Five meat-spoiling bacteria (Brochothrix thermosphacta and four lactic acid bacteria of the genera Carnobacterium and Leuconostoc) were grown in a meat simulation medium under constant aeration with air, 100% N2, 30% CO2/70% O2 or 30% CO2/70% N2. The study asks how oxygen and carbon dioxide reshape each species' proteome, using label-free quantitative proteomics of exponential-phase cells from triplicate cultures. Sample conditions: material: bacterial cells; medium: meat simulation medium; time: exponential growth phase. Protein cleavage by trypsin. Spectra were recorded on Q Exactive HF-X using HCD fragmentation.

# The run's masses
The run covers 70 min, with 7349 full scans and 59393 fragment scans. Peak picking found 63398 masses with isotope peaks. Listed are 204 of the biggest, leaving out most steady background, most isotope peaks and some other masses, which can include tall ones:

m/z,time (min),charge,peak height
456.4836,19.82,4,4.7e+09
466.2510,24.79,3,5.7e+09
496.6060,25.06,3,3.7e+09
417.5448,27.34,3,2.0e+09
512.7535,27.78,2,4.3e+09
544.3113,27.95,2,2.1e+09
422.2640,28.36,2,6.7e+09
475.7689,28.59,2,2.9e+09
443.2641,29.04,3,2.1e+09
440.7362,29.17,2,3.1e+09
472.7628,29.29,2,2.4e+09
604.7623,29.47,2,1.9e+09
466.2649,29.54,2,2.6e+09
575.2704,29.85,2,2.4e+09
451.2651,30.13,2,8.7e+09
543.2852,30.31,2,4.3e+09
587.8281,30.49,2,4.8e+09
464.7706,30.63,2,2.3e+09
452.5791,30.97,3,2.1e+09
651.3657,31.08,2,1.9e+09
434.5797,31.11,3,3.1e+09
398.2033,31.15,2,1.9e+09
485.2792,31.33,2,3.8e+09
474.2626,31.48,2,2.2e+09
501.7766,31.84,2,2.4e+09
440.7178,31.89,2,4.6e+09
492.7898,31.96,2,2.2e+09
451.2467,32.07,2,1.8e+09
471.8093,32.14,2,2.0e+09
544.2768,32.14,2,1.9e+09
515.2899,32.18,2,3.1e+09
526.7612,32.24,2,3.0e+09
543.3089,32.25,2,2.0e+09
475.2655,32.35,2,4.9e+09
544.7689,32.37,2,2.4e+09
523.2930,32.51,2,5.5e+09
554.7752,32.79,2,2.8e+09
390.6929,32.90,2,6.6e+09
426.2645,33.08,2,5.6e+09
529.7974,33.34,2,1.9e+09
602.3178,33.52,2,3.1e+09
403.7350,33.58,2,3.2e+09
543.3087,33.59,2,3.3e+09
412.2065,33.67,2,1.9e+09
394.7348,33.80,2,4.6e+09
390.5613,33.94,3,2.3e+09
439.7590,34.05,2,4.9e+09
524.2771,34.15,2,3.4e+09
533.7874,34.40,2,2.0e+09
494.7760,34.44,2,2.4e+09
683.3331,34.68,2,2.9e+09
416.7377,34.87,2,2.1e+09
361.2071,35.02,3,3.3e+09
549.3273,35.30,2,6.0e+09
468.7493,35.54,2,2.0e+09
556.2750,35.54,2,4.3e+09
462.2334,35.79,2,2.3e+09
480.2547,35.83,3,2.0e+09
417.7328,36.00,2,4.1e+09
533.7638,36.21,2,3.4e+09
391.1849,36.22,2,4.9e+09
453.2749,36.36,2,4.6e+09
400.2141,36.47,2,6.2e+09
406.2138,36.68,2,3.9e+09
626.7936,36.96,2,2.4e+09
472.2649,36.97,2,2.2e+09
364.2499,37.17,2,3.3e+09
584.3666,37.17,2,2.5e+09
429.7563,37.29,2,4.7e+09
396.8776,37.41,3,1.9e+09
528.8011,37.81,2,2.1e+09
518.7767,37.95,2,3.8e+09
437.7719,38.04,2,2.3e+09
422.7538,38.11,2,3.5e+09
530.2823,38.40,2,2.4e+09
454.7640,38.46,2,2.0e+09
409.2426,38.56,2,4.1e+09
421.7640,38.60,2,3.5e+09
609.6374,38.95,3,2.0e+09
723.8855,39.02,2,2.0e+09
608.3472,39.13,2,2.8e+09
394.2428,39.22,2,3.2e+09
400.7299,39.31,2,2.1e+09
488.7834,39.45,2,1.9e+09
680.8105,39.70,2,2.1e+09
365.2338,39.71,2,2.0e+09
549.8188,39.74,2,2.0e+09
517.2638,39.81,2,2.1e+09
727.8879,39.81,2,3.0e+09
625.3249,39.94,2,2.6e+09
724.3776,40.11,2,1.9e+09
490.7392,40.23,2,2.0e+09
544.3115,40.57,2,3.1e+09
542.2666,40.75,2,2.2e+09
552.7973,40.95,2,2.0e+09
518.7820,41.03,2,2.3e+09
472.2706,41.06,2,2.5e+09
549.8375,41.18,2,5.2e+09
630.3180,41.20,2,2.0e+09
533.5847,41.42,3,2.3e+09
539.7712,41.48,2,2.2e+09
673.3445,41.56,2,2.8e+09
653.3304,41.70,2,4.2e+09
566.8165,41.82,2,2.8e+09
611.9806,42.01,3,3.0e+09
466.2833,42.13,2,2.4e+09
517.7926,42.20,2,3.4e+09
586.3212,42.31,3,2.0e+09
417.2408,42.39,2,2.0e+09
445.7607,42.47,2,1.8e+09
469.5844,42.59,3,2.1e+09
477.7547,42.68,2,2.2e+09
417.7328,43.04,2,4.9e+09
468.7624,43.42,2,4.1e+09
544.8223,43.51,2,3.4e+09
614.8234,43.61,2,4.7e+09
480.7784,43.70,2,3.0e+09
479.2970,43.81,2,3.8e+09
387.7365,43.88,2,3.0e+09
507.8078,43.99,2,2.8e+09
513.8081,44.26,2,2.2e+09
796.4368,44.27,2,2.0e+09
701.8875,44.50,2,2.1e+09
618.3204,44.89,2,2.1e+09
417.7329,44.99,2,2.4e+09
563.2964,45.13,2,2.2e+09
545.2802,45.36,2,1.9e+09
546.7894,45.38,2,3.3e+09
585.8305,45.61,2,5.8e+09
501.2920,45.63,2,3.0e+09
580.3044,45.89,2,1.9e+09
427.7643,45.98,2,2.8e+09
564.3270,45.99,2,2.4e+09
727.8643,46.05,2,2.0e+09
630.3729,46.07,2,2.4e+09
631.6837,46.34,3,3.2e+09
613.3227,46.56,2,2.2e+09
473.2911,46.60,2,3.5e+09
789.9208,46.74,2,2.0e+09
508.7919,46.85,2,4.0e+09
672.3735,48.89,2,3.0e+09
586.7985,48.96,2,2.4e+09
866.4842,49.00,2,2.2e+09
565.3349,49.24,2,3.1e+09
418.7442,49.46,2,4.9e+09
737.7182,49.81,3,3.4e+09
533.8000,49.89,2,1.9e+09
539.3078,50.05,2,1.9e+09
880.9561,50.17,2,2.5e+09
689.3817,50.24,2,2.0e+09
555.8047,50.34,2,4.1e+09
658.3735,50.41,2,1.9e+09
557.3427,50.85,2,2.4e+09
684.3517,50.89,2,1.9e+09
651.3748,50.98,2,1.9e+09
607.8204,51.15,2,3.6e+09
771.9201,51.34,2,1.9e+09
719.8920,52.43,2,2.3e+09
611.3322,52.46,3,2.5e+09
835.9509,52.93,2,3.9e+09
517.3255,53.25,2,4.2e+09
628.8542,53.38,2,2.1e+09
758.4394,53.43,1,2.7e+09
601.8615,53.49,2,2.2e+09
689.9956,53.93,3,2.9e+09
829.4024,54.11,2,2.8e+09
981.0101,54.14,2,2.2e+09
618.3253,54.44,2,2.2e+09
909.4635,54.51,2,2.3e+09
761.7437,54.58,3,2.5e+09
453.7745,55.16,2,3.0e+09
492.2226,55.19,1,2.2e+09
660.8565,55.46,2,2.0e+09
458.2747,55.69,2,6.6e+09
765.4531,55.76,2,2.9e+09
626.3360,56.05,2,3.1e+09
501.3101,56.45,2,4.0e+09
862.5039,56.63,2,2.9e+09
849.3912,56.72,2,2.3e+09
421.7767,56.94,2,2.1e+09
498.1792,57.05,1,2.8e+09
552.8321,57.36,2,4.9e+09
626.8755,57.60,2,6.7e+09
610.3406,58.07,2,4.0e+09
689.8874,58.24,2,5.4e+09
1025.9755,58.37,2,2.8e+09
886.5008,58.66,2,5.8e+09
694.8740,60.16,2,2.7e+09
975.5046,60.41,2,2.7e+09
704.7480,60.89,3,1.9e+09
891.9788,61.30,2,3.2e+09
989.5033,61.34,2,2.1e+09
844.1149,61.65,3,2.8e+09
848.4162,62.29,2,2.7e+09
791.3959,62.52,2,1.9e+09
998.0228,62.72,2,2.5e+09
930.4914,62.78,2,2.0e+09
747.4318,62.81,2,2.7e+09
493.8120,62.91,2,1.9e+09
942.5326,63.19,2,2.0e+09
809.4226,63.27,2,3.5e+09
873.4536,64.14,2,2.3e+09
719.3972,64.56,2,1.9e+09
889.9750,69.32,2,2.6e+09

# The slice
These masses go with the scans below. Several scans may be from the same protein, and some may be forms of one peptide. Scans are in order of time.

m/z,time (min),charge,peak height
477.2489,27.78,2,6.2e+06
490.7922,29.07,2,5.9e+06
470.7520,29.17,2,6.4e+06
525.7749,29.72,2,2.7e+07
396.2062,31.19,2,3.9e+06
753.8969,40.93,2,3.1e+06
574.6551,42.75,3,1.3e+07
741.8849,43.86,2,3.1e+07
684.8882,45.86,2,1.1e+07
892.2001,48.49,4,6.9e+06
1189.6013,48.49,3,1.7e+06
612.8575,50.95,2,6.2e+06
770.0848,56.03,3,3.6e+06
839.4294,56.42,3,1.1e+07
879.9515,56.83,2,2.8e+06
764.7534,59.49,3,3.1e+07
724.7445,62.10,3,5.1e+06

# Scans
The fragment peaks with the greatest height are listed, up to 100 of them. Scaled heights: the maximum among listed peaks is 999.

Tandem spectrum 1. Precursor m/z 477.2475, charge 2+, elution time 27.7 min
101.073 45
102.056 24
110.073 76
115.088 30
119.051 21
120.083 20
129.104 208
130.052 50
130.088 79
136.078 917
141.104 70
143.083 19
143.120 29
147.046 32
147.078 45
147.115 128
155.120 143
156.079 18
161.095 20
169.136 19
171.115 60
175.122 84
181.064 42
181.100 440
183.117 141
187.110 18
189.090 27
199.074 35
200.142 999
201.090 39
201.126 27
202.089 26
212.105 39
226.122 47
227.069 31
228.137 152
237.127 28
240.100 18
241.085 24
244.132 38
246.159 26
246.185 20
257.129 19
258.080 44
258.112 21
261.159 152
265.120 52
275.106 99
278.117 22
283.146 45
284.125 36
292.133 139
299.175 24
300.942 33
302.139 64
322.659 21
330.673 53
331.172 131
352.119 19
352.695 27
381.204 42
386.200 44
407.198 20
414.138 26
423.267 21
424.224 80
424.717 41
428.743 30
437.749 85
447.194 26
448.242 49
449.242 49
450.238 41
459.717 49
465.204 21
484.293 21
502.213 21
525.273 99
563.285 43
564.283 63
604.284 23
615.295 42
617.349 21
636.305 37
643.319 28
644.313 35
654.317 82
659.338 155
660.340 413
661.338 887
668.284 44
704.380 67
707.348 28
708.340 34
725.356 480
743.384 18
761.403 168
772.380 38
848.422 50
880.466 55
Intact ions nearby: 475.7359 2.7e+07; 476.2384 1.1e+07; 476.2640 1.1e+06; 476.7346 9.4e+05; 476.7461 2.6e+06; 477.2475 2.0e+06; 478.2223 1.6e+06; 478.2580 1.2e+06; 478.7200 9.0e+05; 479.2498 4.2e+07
Peak labels: a(2) = 200.142, Imm-Y = 136.078, y(6) = 725.356, y(1)-H2O = 129.104, y(2) = 261.159, b(2) = 228.137, y(1) = 147.115, y(4) = 525.273, y(5) = 654.317, y(3) = 424.224, y(1)-NH3 = 130.088, internal-AET = 302.139, y(2)-NH3 = 244.132, y(5)-H2O = 636.305, y(6)-H2O = 707.348, b(3) = 299.175, Imm-E = 102.056, internal-AETY = 465.204, y(3)-NH3 = 407.198
Rank 1: NIAETYNK with an M+1 precursor
Certainty: confident, 99%
Protein: Nucleoside-binding protein (C122C_1800, A0ABM9UYA6)

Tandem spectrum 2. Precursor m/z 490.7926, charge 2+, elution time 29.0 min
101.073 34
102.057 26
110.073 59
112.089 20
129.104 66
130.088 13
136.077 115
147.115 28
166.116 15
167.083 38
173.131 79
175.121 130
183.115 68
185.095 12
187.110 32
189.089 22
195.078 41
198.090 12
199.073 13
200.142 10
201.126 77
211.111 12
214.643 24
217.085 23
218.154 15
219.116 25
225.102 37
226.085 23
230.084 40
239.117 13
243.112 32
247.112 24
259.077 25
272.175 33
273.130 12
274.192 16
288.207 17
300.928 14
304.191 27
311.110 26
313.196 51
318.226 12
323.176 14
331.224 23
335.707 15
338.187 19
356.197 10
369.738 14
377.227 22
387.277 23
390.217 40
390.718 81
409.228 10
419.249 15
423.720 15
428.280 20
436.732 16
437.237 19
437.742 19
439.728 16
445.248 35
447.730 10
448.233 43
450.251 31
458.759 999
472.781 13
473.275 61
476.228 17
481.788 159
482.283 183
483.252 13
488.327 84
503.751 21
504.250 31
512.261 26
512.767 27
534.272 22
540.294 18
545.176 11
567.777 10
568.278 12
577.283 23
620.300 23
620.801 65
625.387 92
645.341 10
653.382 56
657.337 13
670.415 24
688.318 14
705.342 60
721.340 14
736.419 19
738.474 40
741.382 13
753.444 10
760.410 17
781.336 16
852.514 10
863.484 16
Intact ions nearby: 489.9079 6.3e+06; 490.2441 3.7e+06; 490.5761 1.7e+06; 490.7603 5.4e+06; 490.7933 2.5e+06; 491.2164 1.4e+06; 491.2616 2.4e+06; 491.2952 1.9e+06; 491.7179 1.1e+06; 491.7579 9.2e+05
Peak labels: precursor-NH3 2+ = 482.283, precursor-H2O 2+ = 481.788, y(1) = 175.121, y(5) = 625.387, y(4) = 488.327, Imm-H = 110.073, y(5) 2+ = 313.196, y(6) = 738.474, b(2)-H2O = 225.102, a(1) = 101.073, b(2) = 243.112, y(5)-H2O 2+ = 304.191, b(5)-NH3 = 577.283, y(3) = 387.277, b(2)-NH3 = 226.085, Imm-R-NH3 = 112.089, b(3)-H2O = 338.187, b(4)-NH3 = 476.228, y(2) = 274.192, y(6) 2+ = 369.738, b(3) = 356.197, y(7) = 852.514
Rank 1: QNIHTIVR
Certainty: confident, 99%
Protein: ATP-binding protein (C122C_0847, A0A9Q3XUI2)

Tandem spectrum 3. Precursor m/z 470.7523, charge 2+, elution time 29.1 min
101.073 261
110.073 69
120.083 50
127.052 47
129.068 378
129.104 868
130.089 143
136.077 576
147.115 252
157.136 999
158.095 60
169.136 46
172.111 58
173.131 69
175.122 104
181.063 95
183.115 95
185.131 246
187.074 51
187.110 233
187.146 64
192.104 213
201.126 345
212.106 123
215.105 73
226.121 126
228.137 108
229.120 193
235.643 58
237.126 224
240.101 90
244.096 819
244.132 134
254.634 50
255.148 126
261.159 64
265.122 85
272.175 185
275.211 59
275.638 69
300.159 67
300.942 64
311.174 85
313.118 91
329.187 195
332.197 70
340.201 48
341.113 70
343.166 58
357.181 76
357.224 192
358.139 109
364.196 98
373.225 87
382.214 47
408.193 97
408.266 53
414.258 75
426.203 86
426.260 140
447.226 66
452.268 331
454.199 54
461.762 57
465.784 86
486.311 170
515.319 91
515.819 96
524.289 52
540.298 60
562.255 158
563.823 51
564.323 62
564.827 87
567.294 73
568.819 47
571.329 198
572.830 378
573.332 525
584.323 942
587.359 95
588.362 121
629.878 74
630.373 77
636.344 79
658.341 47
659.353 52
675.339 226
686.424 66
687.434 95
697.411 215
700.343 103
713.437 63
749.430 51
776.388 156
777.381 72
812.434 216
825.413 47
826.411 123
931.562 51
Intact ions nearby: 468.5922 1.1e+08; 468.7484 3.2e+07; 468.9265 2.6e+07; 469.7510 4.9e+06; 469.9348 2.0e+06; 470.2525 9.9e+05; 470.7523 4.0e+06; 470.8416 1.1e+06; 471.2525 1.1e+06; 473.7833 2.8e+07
Peak labels: y(5) = 584.323, b(3) = 244.096, b(2) = 129.068, y(4)-H2O = 452.268, a(2) = 101.073, y(7) = 812.434, y(6) = 697.411, a(4) = 329.187, y(2) = 272.175, y(2)-NH3 = 255.148, y(1) = 175.122, y(3) = 373.225, b(4) = 357.181, y(5)-NH3 = 567.294, internal-ADL = 300.159, y(1)-NH3 = 158.095, y(4) 2+ = 235.643, internal-DLN = 343.166, b(5)-NH3 = 454.199, y(6)-H2O 2+ = 340.201
Rank 1: GADLNPTPR
Certainty: confident, 99%
Protein: ATP-binding protein (C122C_0847, A0A9Q3XUI2)
Another precursor seems to contribute: YTIDDANK (2+), giving y(1) = 147.115, y(2) = 261.159, b(2) = 265.122, y(3) = 332.197, y(4) = 447.226, y(5) = 562.255, y(6) = 675.339, y(7) = 776.388

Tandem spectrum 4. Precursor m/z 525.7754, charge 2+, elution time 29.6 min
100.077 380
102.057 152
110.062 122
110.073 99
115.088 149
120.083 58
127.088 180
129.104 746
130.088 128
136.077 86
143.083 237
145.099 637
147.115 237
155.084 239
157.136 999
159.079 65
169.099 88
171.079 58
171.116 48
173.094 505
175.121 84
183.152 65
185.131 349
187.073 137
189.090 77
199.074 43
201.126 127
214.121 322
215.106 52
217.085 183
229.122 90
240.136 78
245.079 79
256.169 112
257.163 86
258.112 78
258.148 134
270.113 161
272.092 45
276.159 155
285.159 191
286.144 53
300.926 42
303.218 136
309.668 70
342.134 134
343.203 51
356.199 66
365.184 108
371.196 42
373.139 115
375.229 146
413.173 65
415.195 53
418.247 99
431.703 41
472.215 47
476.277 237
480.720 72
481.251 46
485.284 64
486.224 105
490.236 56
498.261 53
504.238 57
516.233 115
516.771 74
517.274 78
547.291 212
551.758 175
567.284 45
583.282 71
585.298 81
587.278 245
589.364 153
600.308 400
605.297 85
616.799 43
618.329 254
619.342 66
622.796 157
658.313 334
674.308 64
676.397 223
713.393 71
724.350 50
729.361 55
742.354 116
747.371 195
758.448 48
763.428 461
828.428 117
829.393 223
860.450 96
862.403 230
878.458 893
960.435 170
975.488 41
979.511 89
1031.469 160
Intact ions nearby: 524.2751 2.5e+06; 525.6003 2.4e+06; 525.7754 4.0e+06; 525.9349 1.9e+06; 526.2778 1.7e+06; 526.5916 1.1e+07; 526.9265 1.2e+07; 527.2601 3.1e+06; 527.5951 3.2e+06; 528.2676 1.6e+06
Peak labels: y(8) = 878.458, y(1)-H2O = 129.104, a(2) = 145.099, b(2) = 173.094, y(7) = 763.428, b(7)-H2O = 658.313, b(2)-H2O = 155.084, y(4) = 476.277, y(1) = 147.115, y(6) = 676.397, b(3)-H2O = 270.113, y(2) = 276.159, y(5) = 589.364, Imm-E = 102.057, y(3) = 375.229, y(2)-H2O = 258.148, y(1)-NH3 = 130.088, y(8)-H2O = 860.450, y(9) = 979.511, precursor-H2O 2+ isotope = 517.274, precursor-H2O 2+ = 516.771, y(9)-H2O 2+ = 481.251
Rank 1: ATDSSLTVEK
Certainty: confident, 99%
Protein: Nucleoside-binding protein (C122C_1800, A0ABM9UYA6)

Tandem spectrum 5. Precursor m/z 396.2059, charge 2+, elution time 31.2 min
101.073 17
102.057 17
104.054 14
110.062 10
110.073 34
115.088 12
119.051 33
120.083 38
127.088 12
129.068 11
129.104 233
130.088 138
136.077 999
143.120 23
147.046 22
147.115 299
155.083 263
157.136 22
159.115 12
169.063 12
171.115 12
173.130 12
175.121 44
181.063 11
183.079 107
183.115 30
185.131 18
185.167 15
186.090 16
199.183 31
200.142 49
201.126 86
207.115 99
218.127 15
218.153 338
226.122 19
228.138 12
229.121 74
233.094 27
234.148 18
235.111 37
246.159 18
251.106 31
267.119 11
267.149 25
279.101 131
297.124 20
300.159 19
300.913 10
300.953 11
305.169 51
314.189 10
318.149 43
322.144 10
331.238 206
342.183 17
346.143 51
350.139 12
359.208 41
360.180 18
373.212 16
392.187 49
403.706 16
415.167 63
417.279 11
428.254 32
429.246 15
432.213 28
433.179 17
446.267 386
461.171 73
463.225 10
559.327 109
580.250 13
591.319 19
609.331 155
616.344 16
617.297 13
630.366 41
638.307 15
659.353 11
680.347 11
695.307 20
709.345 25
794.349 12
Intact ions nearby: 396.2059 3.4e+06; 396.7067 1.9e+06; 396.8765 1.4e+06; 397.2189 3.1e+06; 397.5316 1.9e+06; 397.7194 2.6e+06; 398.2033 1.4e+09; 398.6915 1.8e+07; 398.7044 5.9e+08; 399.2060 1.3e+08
Peak labels: Imm-Y = 136.077, y(4) = 446.267, y(2) = 218.153, y(1) = 147.115, a(2) = 155.083, y(1)-H2O = 129.104, y(3) = 331.238, y(5) = 609.331, y(1)-NH3 = 130.088, internal-YD = 279.101, b(2) = 183.079, internal-AY-CO = 207.115, y(2)-NH3 = 201.126, internal-DL = 229.121, b(4) = 461.171, y(5) 2+ = 305.169, b(3) = 346.143, internal-YDL = 392.187, y(2)-H2O = 200.142, a(3) = 318.149, internal-AY = 235.111, y(4)-H2O = 428.254, internal-YD-CO = 251.106, internal-LA-CO = 157.136, internal-DLA = 300.159, y(5)-H2O = 591.319, internal-LA = 185.131, Imm-Q = 101.073, a(4) = 433.179, internal-AYD = 350.139, internal-AYDL = 463.225
Rank 1: [Gln->pyro-Glu]-QAYDLAK
Certainty: tentative, 40%
Could also be: [Gln->pyro-Glu]-QAYDALK - doubtful, 35%
Two adjacent residues could be the other way round.

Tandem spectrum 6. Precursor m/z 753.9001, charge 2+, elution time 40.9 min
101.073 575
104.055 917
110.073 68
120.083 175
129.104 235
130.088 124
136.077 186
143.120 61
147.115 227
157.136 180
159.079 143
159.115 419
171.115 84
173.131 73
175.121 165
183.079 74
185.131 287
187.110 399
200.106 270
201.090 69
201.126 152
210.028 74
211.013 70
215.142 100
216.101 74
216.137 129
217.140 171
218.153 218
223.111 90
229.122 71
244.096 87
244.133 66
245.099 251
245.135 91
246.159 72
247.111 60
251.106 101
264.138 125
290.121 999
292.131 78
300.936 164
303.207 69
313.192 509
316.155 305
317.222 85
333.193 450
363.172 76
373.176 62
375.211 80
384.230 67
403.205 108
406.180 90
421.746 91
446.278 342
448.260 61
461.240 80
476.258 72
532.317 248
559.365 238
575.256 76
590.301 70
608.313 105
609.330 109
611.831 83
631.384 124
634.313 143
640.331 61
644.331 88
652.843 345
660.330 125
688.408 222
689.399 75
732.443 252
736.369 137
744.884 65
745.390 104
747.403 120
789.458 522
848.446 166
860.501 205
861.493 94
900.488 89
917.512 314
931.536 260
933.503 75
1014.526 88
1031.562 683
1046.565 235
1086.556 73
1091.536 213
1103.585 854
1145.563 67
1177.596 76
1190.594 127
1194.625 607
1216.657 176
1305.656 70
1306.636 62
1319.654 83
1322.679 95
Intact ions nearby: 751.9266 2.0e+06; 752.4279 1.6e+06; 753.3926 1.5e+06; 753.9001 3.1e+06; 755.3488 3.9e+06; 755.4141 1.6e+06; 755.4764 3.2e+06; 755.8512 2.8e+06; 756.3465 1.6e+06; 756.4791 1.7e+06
Peak labels: b(3) = 290.121, Imm-M = 104.055, y(11) = 1103.585, Imm-Q = 101.073, y(9) = 931.536, y(7) = 732.443, y(5) = 532.317, y(1)-H2O = 129.104, y(10) = 1046.565, y(1) = 147.115, y(2) = 218.153, y(8) = 860.501, y(12) = 1216.657, y(2)-NH3 = 201.126, b(2) = 159.079, y(1)-NH3 = 130.088, y(6) = 631.384, b(4) = 403.205, precursor-NH3 2+ isotope = 745.390, y(8)-H2O 2+ = 421.746, internal-GDA = 244.096, y(3) = 317.222, a(4) = 375.211, b(6) = 575.256, y(11)-NH3 = 1086.556, precursor-NH3 2+ = 744.884
Rank 1: TGMLGDAQTVNTVAK with an M+1 precursor
Certainty: confident, 99%
Protein: Hydroxymethylpyrimidine/phosphomethylpyrimidine kinase (thiD, A0A9Q3SW39)

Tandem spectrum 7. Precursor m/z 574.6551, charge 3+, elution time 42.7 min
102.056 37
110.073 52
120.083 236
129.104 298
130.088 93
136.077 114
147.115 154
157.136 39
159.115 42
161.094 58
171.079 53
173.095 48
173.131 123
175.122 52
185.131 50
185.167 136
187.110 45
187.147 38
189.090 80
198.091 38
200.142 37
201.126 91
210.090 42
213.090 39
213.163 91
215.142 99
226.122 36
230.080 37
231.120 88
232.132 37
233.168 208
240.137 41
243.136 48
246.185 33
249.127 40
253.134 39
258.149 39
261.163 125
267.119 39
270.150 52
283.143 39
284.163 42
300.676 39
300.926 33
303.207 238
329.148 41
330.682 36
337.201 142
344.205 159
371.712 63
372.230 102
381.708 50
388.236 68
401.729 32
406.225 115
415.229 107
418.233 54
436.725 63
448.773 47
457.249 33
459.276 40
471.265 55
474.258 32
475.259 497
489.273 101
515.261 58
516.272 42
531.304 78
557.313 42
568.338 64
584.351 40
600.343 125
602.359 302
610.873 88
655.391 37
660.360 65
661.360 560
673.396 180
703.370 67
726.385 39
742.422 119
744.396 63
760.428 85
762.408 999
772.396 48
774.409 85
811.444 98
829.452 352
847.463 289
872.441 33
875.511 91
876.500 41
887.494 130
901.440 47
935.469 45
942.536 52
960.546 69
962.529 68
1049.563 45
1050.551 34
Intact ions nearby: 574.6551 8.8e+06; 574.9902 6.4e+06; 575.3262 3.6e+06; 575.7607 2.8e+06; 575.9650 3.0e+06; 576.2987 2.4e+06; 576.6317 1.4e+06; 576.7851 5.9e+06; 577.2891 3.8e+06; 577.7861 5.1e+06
Peak labels: y(8) = 762.408, y(7) = 661.360, y(5) = 475.259, b(9)-H2O = 829.452, b(6) = 602.359, y(1)-H2O = 129.104, b(9) = 847.463, y(3) = 303.207, b(7) = 673.396, y(1) = 147.115, b(7) 2+ = 337.201, internal-SI-CO = 173.131, b(8)-H2O = 742.422, b(9)-H2O 2+ = 415.229, b(5) = 489.273, internal-TL = 215.142, y(1)-NH3 = 130.088, internal-SI = 201.126, b(8) = 760.428, internal-TS = 189.090, b(11) 2+ = 531.304, b(10) = 960.546, y(10) = 962.529, b(8)-H2O 2+ = 371.712, y(8)-H2O = 744.396, internal-TS-CO = 161.094, b(5)-H2O = 471.265, y(4) = 418.233, internal-TS-H2O = 171.079, b(10)-H2O = 942.536, internal-LA = 185.131, y(8) 2+ = 381.708, internal-AT = 173.095, internal-SV = 187.110, y(11) = 1049.563, internal-SV-CO = 159.115, b(3)-NH3 = 284.163, internal-VGDG = 329.148, b(6)-H2O = 584.351, internal-LA-CO = 157.136, internal-TL-CO = 187.147, b(7)-H2O = 655.391, internal-GDG = 230.080, b(2) = 200.142, y(2) = 246.185, y(5)-H2O = 457.249
Rank 1: KATSTLASSITSVGDGVK
Certainty: confident, 99%
Protein: Nucleoside-binding protein (C122C_1800, A0ABM9UYA6)
Another precursor seems to contribute: FILATTEPQK (2+), giving b(2) = 261.163, y(3) = 372.230, y(6) = 703.370, y(7) = 774.409, y(8) = 887.494

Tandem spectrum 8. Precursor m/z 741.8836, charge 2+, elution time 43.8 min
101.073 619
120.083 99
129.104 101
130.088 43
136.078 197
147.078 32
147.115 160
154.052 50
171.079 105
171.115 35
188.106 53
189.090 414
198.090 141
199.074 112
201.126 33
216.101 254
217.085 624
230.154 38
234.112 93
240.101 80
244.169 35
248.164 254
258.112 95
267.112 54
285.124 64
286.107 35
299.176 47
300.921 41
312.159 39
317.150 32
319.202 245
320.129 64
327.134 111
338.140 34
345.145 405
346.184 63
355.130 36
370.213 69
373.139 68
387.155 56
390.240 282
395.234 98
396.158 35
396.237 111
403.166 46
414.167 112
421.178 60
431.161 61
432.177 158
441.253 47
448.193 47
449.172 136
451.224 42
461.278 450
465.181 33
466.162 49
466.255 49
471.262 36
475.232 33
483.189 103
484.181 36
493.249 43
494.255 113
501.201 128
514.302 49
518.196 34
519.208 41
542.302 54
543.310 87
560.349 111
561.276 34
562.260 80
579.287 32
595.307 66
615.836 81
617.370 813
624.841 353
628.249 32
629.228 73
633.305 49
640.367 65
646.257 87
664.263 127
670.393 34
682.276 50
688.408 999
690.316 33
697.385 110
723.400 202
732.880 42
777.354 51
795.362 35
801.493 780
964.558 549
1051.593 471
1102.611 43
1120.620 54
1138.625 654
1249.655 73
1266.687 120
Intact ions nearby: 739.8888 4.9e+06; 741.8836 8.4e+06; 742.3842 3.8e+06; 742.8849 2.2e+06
Peak labels: y(8) = 688.408, y(7) = 617.370, y(9) = 801.493, y(12) = 1138.625, b(2) = 217.085, Imm-Q = 101.073, y(10) = 964.558, y(11) = 1051.593, y(5) = 461.278, a(2) = 189.090, b(3) = 345.145, y(13)-H2O 2+ = 624.841, y(4) = 390.240, y(2) = 248.164, internal-QS = 216.101, y(3) = 319.202, Imm-Y = 136.078, y(1) = 147.115, b(4) = 432.177, internal-QS-H2O = 198.090, b(5)-H2O = 501.201, b(6)-H2O = 664.263, y(13) = 1266.687, b(2)-H2O = 199.074, b(4)-H2O = 414.167, b(3)-H2O = 327.134, y(6) = 560.349, y(1)-H2O = 129.104, internal-EQ = 258.112, internal-EQ-H2O = 240.101, y(13)-NH3 = 1249.655, internal-SSY-H2O = 320.129, y(12)-H2O = 1120.620, internal-QS-CO = 188.106, b(7)-H2O = 777.354, b(6) = 682.276, internal-AGVA = 299.176, y(1)-NH3 = 130.088, internal-SSYL = 451.224, precursor-H2O 2+ = 732.880, b(5) = 519.208, y(2)-H2O = 230.154, b(7) = 795.362, internal-VA = 171.115, y(8)-H2O = 670.393, internal-SSY = 338.140, a(3) = 317.150
Rank 1: SEQSSYLAGVAAATK
Certainty: confident, 99%
Protein: Nucleoside-binding protein (C122C_1800, A0ABM9UYA6)

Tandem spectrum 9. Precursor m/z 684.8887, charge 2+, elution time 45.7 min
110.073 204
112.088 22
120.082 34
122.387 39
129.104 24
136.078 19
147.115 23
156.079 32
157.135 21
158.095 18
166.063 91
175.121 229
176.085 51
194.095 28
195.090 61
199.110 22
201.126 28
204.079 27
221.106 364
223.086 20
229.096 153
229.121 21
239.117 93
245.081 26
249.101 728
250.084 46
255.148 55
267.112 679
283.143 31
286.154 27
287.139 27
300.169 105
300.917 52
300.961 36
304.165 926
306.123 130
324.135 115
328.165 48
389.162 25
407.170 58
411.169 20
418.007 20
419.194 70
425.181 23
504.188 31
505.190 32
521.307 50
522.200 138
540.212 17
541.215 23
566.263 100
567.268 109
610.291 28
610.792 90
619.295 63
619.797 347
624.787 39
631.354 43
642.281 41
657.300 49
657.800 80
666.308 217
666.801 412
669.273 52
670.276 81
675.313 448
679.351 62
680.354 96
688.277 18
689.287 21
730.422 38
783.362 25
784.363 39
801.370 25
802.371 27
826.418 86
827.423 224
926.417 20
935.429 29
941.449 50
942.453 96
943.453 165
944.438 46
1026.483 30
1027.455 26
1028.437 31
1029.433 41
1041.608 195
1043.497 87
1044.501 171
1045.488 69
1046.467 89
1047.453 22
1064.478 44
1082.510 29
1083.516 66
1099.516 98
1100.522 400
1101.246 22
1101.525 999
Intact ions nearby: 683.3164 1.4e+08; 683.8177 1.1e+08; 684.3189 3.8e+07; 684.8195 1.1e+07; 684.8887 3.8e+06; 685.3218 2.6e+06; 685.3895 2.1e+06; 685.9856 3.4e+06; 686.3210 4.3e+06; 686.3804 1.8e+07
Peak labels: y(11) = 1041.608, b(3) = 229.096, a(4) = 300.169, y(11) 2+ = 521.307, b(4) = 328.165, y(7) = 631.354, y(8) = 730.422, y(1)-H2O = 129.104, y(1) = 147.115
Rank 1: GGNVPTIVGEAGIGK
Certainty: fairly confident, 85%
Protein: ATP-binding protein (C122C_0847, A0A9Q3XUI2)
Another precursor seems to contribute: EHGTDFLFDER (2+), giving y(1) = 175.121, b(2) = 267.112, y(2) = 304.165, b(3) = 324.135, y(3) = 419.194, b(4) = 425.181, b(5) = 540.212, y(4) = 566.263, y(5) = 679.351, y(6) = 826.418, y(7) = 941.449, y(9) = 1099.516

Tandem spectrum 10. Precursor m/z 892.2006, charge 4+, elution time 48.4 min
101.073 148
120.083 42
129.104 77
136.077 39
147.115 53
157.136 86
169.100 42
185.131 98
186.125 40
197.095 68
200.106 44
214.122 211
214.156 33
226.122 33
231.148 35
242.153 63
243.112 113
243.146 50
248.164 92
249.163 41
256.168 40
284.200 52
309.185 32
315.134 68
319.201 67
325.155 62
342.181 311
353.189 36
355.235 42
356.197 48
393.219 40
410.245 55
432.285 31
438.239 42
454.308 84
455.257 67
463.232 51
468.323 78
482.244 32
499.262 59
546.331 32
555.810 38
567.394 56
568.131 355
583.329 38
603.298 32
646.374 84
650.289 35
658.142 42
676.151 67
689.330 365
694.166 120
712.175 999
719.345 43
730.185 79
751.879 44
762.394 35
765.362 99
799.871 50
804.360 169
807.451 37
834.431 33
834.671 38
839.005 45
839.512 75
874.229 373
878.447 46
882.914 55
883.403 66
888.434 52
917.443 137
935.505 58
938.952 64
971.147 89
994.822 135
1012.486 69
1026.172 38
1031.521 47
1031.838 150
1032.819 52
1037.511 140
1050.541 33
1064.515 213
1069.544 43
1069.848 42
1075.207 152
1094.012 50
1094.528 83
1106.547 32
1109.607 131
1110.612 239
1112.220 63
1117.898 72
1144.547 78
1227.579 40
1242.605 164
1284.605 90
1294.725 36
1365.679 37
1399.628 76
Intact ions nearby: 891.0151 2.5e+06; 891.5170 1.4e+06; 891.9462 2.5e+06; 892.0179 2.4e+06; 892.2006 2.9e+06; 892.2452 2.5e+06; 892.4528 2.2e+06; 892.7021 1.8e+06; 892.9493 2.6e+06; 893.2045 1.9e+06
Peak labels: b(3) = 342.181, b(2) = 214.122, y(22) 2+ = 1242.605, y(29) 3+ = 1075.207, Imm-Q = 101.073, y(28) 3+ = 1037.511, y(27) 3+ = 994.822, y(2) = 248.164, y(26) 3+ = 971.147, y(20) 2+ = 1144.547, y(1)-H2O = 129.104, y(30) 3+ = 1117.898, y(18) 2+ = 1012.486, b(2)-NH3 = 197.095, y(3) = 319.201, y(17) 2+ = 938.952, b(3)-NH3 = 325.155, y(8) = 935.505, y(1) = 147.115, y(16) 2+ = 888.434, y(19) 2+ = 1094.012, internal-NQL = 356.197, y(13) 2+ = 751.879, b(4)-NH3 = 438.239, Imm-F = 120.083, a(2) = 186.125, Imm-Y = 136.077, b(5) = 583.329, y(7) = 807.451, y(12) = 1365.679, y(9) = 1050.541, b(30) 3+ = 1106.547, y(5) = 546.331, y(4) = 432.285
Rank 1: VNQLQAGQNKPVTYFTASDHSDLDQNFNLATK with an M+1 precursor
Certainty: fairly confident, 85%
Could also be: VNQLQAGQN[Deamidated]KPVTYFTASDHSDLDQNFNLATK - doubtful, 10%
The extra dalton could be deamidation or an isotope peak.
Protein: Nucleoside-binding protein (C122C_1800, A0ABM9UYA6)

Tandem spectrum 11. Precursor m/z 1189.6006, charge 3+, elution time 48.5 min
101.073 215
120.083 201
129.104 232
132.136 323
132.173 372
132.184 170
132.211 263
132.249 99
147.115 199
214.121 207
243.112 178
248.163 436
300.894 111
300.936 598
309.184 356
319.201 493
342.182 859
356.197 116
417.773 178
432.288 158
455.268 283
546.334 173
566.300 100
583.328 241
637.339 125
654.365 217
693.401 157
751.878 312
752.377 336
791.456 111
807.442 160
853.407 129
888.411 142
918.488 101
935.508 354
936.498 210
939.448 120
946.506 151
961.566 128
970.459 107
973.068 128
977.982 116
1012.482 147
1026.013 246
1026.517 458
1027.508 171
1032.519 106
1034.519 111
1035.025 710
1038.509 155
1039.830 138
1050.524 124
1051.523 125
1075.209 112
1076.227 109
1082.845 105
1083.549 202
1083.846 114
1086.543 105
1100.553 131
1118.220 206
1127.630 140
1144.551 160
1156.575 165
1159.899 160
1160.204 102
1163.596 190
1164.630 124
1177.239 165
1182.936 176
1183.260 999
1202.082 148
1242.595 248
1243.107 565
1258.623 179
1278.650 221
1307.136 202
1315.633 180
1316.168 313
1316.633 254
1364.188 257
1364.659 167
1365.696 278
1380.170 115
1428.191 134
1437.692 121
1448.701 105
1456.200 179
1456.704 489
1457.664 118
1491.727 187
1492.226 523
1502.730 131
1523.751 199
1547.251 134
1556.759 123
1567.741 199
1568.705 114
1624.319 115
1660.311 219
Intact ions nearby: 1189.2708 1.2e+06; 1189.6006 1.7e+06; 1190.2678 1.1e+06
Peak labels: precursor-H2O 3+ = 1183.260, b(3) = 342.182, y(22) 2+ isotope = 1243.107, y(27) 2+ = 1492.226, y(3) = 319.201, y(26) 2+ = 1456.704, y(2) = 248.163, y(8) = 935.508, y(13) 2+ isotope = 752.377, y(13) 2+ = 751.878, b(4) = 455.268, y(12) = 1365.696, y(22) 2+ = 1242.595, b(5) = 583.328, y(1)-H2O = 129.104, y(11) = 1278.650, b(6) = 654.365, Imm-Q = 101.073, b(2) = 214.121, y(30) 3+ = 1118.220, b(24)-H2O 2+ = 1307.136, Imm-F = 120.083, b(28) 2+ = 1567.741, y(1) = 147.115, b(23) 2+ = 1258.623, internal-NQ = 243.112, y(5) = 546.334, b(21) 2+ = 1144.551, y(7) = 807.442, y(4) = 432.288, y(6) = 693.401, b(22) 2+ = 1202.082, y(18) 2+ = 1012.482, y(28)-H2O 2+ = 1547.251, y(25) 2+ = 1428.191, y(13) = 1502.730, y(9) isotope = 1051.523, b(6)-NH3 = 637.339, y(9) = 1050.524, internal-NQL = 356.197, b(25) 2+ = 1380.170, b(19) 2+ = 1032.519, y(8)-NH3 = 918.488, b(5)-NH3 = 566.300
Rank 1: VNQLQAGQN[Deamidated]KPVTYFTASDHSDLDQNFNLATK with an M+1 precursor
Certainty: leaning, 80%
Could also be: VNQLQAGQ[Deamidated]NKPVTYFTASDHSDLDQNFNLATK with an M+1 precursor - doubtful, 10%
Protein: Nucleoside-binding protein (C122C_1800, A0ABM9UYA6)

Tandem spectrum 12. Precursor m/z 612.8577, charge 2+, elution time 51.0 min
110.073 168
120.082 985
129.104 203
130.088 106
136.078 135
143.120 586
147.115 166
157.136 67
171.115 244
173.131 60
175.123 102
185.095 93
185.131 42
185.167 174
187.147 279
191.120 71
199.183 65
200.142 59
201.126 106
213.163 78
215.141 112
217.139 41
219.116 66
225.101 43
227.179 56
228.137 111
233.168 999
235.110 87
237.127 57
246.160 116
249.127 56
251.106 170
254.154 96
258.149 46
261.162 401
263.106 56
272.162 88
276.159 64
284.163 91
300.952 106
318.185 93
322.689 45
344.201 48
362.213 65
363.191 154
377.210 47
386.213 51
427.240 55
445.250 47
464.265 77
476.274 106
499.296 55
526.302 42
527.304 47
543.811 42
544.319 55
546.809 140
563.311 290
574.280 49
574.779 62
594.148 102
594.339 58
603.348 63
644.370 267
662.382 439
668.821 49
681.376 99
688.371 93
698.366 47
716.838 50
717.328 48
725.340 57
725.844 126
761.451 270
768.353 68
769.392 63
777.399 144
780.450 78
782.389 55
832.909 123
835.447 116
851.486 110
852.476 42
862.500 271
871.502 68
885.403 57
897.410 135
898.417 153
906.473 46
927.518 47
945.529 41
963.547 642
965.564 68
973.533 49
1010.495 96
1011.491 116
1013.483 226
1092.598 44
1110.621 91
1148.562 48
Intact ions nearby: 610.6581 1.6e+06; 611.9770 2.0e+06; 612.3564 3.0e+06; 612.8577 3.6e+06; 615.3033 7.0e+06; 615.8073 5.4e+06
Peak labels: a(2) = 233.168, Imm-F = 120.082, y(9) = 963.547, y(6) = 662.382, b(2) = 261.162, y(5) = 563.311, y(8) = 862.500, y(7) = 761.451, y(6)-H2O = 644.370, y(1)-H2O = 129.104, y(1) = 147.115, y(3) = 363.191, y(10)-H2O 2+ = 546.809, internal-TV = 201.126, y(4) = 476.274, y(1)-NH3 = 130.088, y(10) = 1110.621, b(3) = 362.213, y(2) = 276.159, precursor-H2O 2+ = 603.348, internal-TV-CO = 173.131, internal-FT = 249.127, b(5)-H2O = 544.319, b(3)-H2O = 344.201, b(4)-H2O = 445.250, y(2)-H2O = 258.149, y(6)-H2O 2+ = 322.689, y(9)-H2O = 945.529
Rank 1: LFTTVVSLSEK with an M+1 precursor
Certainty: confident, 99%
Protein: ATP-binding protein (C122C_0847, A0A9Q3XUI2)

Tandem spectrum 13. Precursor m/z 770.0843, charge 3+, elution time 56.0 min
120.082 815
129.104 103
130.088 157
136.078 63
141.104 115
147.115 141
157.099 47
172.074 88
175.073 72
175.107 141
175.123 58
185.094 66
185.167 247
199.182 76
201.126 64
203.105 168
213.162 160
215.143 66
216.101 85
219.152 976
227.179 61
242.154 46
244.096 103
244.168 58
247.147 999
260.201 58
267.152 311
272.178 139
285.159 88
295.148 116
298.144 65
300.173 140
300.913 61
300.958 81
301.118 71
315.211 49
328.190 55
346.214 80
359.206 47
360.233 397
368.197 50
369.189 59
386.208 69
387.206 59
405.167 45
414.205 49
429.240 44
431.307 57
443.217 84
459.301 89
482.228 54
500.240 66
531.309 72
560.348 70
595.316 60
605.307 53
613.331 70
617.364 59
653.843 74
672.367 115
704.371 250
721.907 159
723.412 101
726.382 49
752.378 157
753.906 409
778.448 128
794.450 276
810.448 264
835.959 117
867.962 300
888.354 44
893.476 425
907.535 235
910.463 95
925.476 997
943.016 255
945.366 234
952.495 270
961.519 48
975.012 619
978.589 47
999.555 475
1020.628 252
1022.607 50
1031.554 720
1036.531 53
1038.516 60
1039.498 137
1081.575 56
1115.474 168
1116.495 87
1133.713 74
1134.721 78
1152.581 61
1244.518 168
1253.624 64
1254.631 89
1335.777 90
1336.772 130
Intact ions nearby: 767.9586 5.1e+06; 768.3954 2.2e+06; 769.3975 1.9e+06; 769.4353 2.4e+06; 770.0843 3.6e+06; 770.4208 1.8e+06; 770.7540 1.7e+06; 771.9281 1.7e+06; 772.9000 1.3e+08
Peak labels: b(2) = 247.147, y(16) 2+ = 925.476, a(2) = 219.152, Imm-F = 120.082, y(18) 2+ = 1031.554, y(17) 2+ = 975.012, y(18)-CH4SO 2+ = 999.555, y(16)-CH4SO 2+ = 893.476, y(13) 2+ = 753.906, b(3) = 360.233, y(15) 2+ = 867.962, y(14) 2+ = 810.448, y(17)-CH4SO 2+ = 943.016, y(12) 2+ = 704.371, internal-VL-CO = 185.167, internal-VL = 213.162, y(13)-CH4SO 2+ = 721.907, y(14)-CH4SO 2+ = 778.448, y(15)-CH4SO 2+ = 835.959, y(12)-CH4SO 2+ = 672.367, b(4) = 459.301, internal-NVA = 285.159, internal-TN = 216.101, internal-LVDD = 443.217, y(11) 2+ = 653.843, internal-VT = 201.126, y(1) = 175.123, a(4) = 431.307, internal-LVD = 328.190, y(9) = 1036.531, internal-DIVT = 429.240
Rank 1: FVLVDDIVTNRPNVASVM[Oxidation]FR
Certainty: fairly confident, 90%
Protein: Nucleoside-binding protein (C122C_1800, A0ABM9UYA6)

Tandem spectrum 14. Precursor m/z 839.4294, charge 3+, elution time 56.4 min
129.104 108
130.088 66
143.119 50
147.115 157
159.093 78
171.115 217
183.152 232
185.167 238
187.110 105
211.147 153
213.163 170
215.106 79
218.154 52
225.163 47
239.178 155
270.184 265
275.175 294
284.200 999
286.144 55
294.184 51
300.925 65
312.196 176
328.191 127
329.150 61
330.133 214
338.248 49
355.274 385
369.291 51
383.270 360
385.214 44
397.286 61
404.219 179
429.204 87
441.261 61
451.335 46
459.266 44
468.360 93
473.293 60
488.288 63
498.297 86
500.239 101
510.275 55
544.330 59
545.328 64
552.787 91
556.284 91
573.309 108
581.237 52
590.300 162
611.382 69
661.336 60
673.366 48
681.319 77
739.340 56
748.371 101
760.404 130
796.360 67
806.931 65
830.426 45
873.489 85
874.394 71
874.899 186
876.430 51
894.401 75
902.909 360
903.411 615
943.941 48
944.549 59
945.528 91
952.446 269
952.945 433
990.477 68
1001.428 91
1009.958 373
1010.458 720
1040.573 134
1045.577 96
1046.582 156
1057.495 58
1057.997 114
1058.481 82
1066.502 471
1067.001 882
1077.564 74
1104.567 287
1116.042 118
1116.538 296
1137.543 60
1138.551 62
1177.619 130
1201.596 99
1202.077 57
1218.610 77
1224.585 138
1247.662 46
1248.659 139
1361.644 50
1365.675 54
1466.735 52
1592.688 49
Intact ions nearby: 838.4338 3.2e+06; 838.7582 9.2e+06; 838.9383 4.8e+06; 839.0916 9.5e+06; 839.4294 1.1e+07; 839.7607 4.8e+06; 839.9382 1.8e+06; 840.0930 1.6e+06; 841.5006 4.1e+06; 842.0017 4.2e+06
Peak labels: b(3) = 284.200, y(20) 2+ isotope = 1067.001, y(19) 2+ isotope = 1010.458, y(17) 2+ isotope = 903.411, y(20) 2+ = 1066.502, y(18) 2+ isotope = 952.945, a(4) = 355.274, y(19) 2+ = 1009.958, b(4) = 383.270, y(17) 2+ = 902.909, y(21) 2+ isotope = 1116.538, y(3) = 275.175, y(18) 2+ = 952.446, internal-GLV = 270.184, b(2) = 171.115, internal-VDD = 330.133, y(16) 2+ isotope = 874.899, y(4) = 404.219, y(5) = 590.300, y(1) = 147.115, y(11) = 1224.585, internal-VLD = 328.191, y(21) 2+ = 1116.042, y(20)-NH3 2+ = 1057.997, y(1)-H2O = 129.104, y(7) = 748.371, Imm-W = 159.093, y(12) 2+ = 681.319, y(17)-NH3 2+ = 894.401, y(16) 2+ = 874.394, b(6) = 611.382, y(9) = 990.477, y(1)-NH3 = 130.088, y(10) isotope = 1138.551, internal-DVGG = 329.150, y(6) = 661.336, y(10) = 1137.543, y(20)-H2O 2+ = 1057.495, y(2) = 218.154, y(8) = 876.430, y(12) = 1361.644, a(2) = 143.119, internal-LDVG = 385.214
Rank 1: LGLVLDVGGVDDHSFNQSAWEGAK with an M+2 precursor
Certainty: confident, 99%
Protein: Nucleoside-binding protein (C122C_1800, A0ABM9UYA6)

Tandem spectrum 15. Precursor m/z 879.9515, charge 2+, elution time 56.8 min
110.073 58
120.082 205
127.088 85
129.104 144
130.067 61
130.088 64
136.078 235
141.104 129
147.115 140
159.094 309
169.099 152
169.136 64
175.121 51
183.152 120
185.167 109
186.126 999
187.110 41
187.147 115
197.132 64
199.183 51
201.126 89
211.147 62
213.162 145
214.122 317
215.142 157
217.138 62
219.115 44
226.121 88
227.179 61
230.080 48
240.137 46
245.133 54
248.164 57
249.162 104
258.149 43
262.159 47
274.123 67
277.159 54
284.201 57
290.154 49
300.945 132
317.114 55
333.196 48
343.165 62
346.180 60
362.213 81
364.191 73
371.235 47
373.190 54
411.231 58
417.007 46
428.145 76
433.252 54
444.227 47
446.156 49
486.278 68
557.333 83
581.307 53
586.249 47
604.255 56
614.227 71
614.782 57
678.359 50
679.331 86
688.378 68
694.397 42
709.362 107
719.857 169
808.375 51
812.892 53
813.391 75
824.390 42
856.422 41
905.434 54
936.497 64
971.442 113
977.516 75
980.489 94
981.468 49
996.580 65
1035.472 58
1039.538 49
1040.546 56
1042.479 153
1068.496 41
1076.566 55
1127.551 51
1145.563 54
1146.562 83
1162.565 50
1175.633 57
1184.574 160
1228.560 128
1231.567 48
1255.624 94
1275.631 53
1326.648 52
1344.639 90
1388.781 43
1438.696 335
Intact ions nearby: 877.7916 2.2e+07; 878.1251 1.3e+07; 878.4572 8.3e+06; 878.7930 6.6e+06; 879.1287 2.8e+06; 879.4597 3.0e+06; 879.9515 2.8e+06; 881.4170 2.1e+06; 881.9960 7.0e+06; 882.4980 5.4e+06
Peak labels: Imm-F = 120.082, y(12) = 1184.574, b(2) = 215.142, y(1)-H2O = 129.104, y(1) = 147.115, a(2) = 187.147, y(7) = 709.362, y(13) = 1255.624, y(10) = 980.489, y(2)-NH3 = 201.126, b(3) = 362.213, b(5)-H2O = 486.278, b(2)-H2O = 197.132, y(1)-NH3 = 130.088, b(4) = 433.252, y(5) = 581.307, y(14) = 1326.648, y(11) = 1127.551, y(8) = 824.390
Rank 1: TIFAAAGFVGN[Deamidated]GAFSEAK
Certainty: fairly confident, 90%
Protein: Nucleoside-binding protein (C122C_1800, A0ABM9UYA6)

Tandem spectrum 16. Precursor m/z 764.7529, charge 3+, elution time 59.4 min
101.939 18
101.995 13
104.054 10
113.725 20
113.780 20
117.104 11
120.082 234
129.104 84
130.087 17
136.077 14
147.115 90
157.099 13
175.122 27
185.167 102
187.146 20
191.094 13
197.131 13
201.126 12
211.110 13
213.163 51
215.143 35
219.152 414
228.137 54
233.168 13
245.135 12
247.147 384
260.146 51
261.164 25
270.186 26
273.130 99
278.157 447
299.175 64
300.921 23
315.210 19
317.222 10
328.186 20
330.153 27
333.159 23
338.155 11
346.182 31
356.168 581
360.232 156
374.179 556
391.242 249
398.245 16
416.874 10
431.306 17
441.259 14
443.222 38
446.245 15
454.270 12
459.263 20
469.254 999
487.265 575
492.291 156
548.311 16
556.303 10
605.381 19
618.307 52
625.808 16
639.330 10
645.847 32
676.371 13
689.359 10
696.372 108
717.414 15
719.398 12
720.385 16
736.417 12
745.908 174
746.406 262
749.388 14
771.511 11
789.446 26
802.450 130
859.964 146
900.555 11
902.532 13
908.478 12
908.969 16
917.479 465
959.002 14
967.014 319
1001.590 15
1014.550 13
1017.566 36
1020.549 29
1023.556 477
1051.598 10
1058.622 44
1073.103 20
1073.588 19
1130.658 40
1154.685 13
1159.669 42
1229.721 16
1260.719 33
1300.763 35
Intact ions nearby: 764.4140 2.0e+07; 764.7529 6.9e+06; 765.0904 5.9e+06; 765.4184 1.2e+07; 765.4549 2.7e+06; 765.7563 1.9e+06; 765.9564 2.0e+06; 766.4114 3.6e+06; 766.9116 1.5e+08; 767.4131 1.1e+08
Against scan 13, this peptide measures about 15.99 Da lighter. Shared peaks include scan 13's b(2), b(3) and y(1). Moved by the same mass, divided by the ion's charge: that scan's y(9) to 1020.549, y(11) 2+ to 645.847, y(12) 2+ to 696.372, y(13) 2+ to 745.908, y(15) 2+ to 859.964.
Peak labels: y(18) 2+ = 1023.556, y(16) 2+ = 917.479, a(2) = 219.152, b(2) = 247.147, y(17) 2+ = 967.014, y(13) 2+ isotope = 746.406, Imm-F = 120.082, y(13) 2+ = 745.908, b(3) = 360.232, y(15) 2+ = 859.964, b(7) = 802.450, y(12) 2+ = 696.372, internal-LVDD = 443.222, y(11) 2+ = 645.847, y(9) = 1020.549, y(1) = 175.122, y(16)-NH3 2+ = 908.969, y(18)-H2O 2+ = 1014.550, y(16)-H2O 2+ = 908.478, b(6) = 689.359, Imm-M = 104.054, y(5) = 639.330
Rank 1: FVLVDDIVTNRPNVASVMFR
Certainty: confident, 99%
Protein: Nucleoside-binding protein (C122C_1800, A0ABM9UYA6)
Another precursor seems to contribute: GVLTTGTEIEIVGLK (2+), giving y(1) = 147.115, b(2) = 157.099, b(3) = 270.186, y(3) = 317.222, y(7) = 771.511, y(8) = 900.555, y(10) = 1058.622, y(11) = 1159.669, y(12) = 1260.719

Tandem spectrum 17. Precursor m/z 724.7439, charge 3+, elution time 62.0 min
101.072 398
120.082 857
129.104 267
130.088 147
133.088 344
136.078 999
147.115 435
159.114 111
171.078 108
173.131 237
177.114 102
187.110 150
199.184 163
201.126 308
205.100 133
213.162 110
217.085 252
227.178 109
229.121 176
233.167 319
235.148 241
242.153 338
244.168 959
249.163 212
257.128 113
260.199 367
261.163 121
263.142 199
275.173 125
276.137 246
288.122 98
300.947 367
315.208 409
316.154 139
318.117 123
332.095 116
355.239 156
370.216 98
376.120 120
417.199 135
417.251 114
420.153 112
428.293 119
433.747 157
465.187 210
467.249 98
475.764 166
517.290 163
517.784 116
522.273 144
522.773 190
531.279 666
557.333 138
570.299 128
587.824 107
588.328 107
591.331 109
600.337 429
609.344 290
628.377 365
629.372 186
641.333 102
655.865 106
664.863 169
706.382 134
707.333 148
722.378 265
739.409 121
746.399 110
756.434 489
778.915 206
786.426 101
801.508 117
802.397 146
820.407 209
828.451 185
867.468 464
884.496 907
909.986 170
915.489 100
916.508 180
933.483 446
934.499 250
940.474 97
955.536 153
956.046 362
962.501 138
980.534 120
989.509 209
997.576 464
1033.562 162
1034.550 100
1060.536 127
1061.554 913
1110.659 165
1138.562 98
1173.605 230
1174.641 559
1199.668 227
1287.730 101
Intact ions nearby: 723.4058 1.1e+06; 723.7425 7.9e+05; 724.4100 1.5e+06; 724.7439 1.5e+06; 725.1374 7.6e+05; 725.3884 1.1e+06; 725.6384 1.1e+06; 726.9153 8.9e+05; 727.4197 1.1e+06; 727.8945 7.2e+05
Peak labels: Imm-Y = 136.078, y(2) = 244.168, b(9) = 1061.554, y(8) = 884.496, Imm-F = 120.082, b(9) 2+ = 531.279, b(10) = 1174.641, y(7) = 756.434, y(9) = 997.576, y(8)-NH3 = 867.468, b(8) = 933.483, y(1) = 147.115, y(3) = 315.208, Imm-Q = 101.072, y(6) = 628.377, internal-IQ = 242.153, y(1)-H2O = 129.104, b(7) = 820.407, b(9)-NH3 2+ = 522.773, y(10) = 1110.659, internal-LI-CO = 199.184, a(9) = 1033.562, y(8)-H2O 2+ = 433.747, internal-LIQ = 355.239, b(17)-H2O 2+ = 955.536, b(6) = 707.333, y(1)-NH3 = 130.088, b(7)-H2O = 802.397, b(9)-H2O 2+ = 522.273, y(5) = 557.333, b(2) = 205.100, y(7)-NH3 = 739.409, y(4) = 428.293, internal-QQ = 257.128, internal-LI = 227.178, b(10) 2+ isotope = 588.328, b(10) 2+ = 587.824, b(11) = 1287.730, b(8)-H2O = 915.489, b(8) 2+ = 467.249, internal-IQQ = 370.216
Rank 1: FGYTHTLIQIIQQAELAPK with an M+1 precursor
Certainty: confident, 99%
Protein: ATP-binding protein (C122C_0847, A0A9Q3XUI2)

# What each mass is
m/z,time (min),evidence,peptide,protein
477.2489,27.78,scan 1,NIAETYNK with an M+1 precursor,Nucleoside-binding protein (A0ABM9UYA6)
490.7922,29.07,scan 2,QNIHTIVR,ATP-binding protein (A0A9Q3XUI2)
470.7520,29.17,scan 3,GADLNPTPR,ATP-binding protein (A0A9Q3XUI2)
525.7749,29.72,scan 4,ATDSSLTVEK,Nucleoside-binding protein (A0ABM9UYA6)
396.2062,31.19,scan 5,[Gln->pyro-Glu]-QAYDLAK (only a guess),-
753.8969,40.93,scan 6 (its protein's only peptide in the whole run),TGMLGDAQTVNTVAK with an M+1 precursor,thiD (rests on one peptide)
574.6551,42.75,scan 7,KATSTLASSITSVGDGVK,Nucleoside-binding protein (A0ABM9UYA6)
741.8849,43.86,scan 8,SEQSSYLAGVAAATK,Nucleoside-binding protein (A0ABM9UYA6)
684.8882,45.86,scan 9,GGNVPTIVGEAGIGK,ATP-binding protein (A0A9Q3XUI2)
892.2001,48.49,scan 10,VNQLQAGQNKPVTYFTASDHSDLDQNFNLATK with an M+1 precursor,Nucleoside-binding protein (A0ABM9UYA6)
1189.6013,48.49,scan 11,VNQLQAGQN[Deamidated]KPVTYFTASDHSDLDQNFNLATK with an M+1 precursor (uncertain),Nucleoside-binding protein (A0ABM9UYA6)
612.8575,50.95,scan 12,LFTTVVSLSEK with an M+1 precursor,ATP-binding protein (A0A9Q3XUI2)
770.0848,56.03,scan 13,FVLVDDIVTNRPNVASVM[Oxidation]FR,Nucleoside-binding protein (A0ABM9UYA6)
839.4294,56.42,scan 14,LGLVLDVGGVDDHSFNQSAWEGAK with an M+2 precursor,Nucleoside-binding protein (A0ABM9UYA6)
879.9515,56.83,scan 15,TIFAAAGFVGN[Deamidated]GAFSEAK,Nucleoside-binding protein (A0ABM9UYA6)
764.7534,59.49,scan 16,FVLVDDIVTNRPNVASVMFR,Nucleoside-binding protein (A0ABM9UYA6)
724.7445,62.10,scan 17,FGYTHTLIQIIQQAELAPK with an M+1 precursor,ATP-binding protein (A0A9Q3XUI2)

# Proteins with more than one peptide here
- Scans 1, 4, 7, 8, 10, 11, 13, 14, 15 and 16: 8 peptides of Nucleoside-binding protein (C122C_1800, A0ABM9UYA6). These scans cover residues 41-64, 69-100, 130-164, 197-206, 232-249 and 285-310 of its 371 residues.
- Scans 2, 3, 9, 12 and 17: 5 peptides of ATP-binding protein (C122C_0847, A0A9Q3XUI2). These scans cover residues 18-32, 47-57, 86-104, 200-207 and 223-231 of its 384 residues.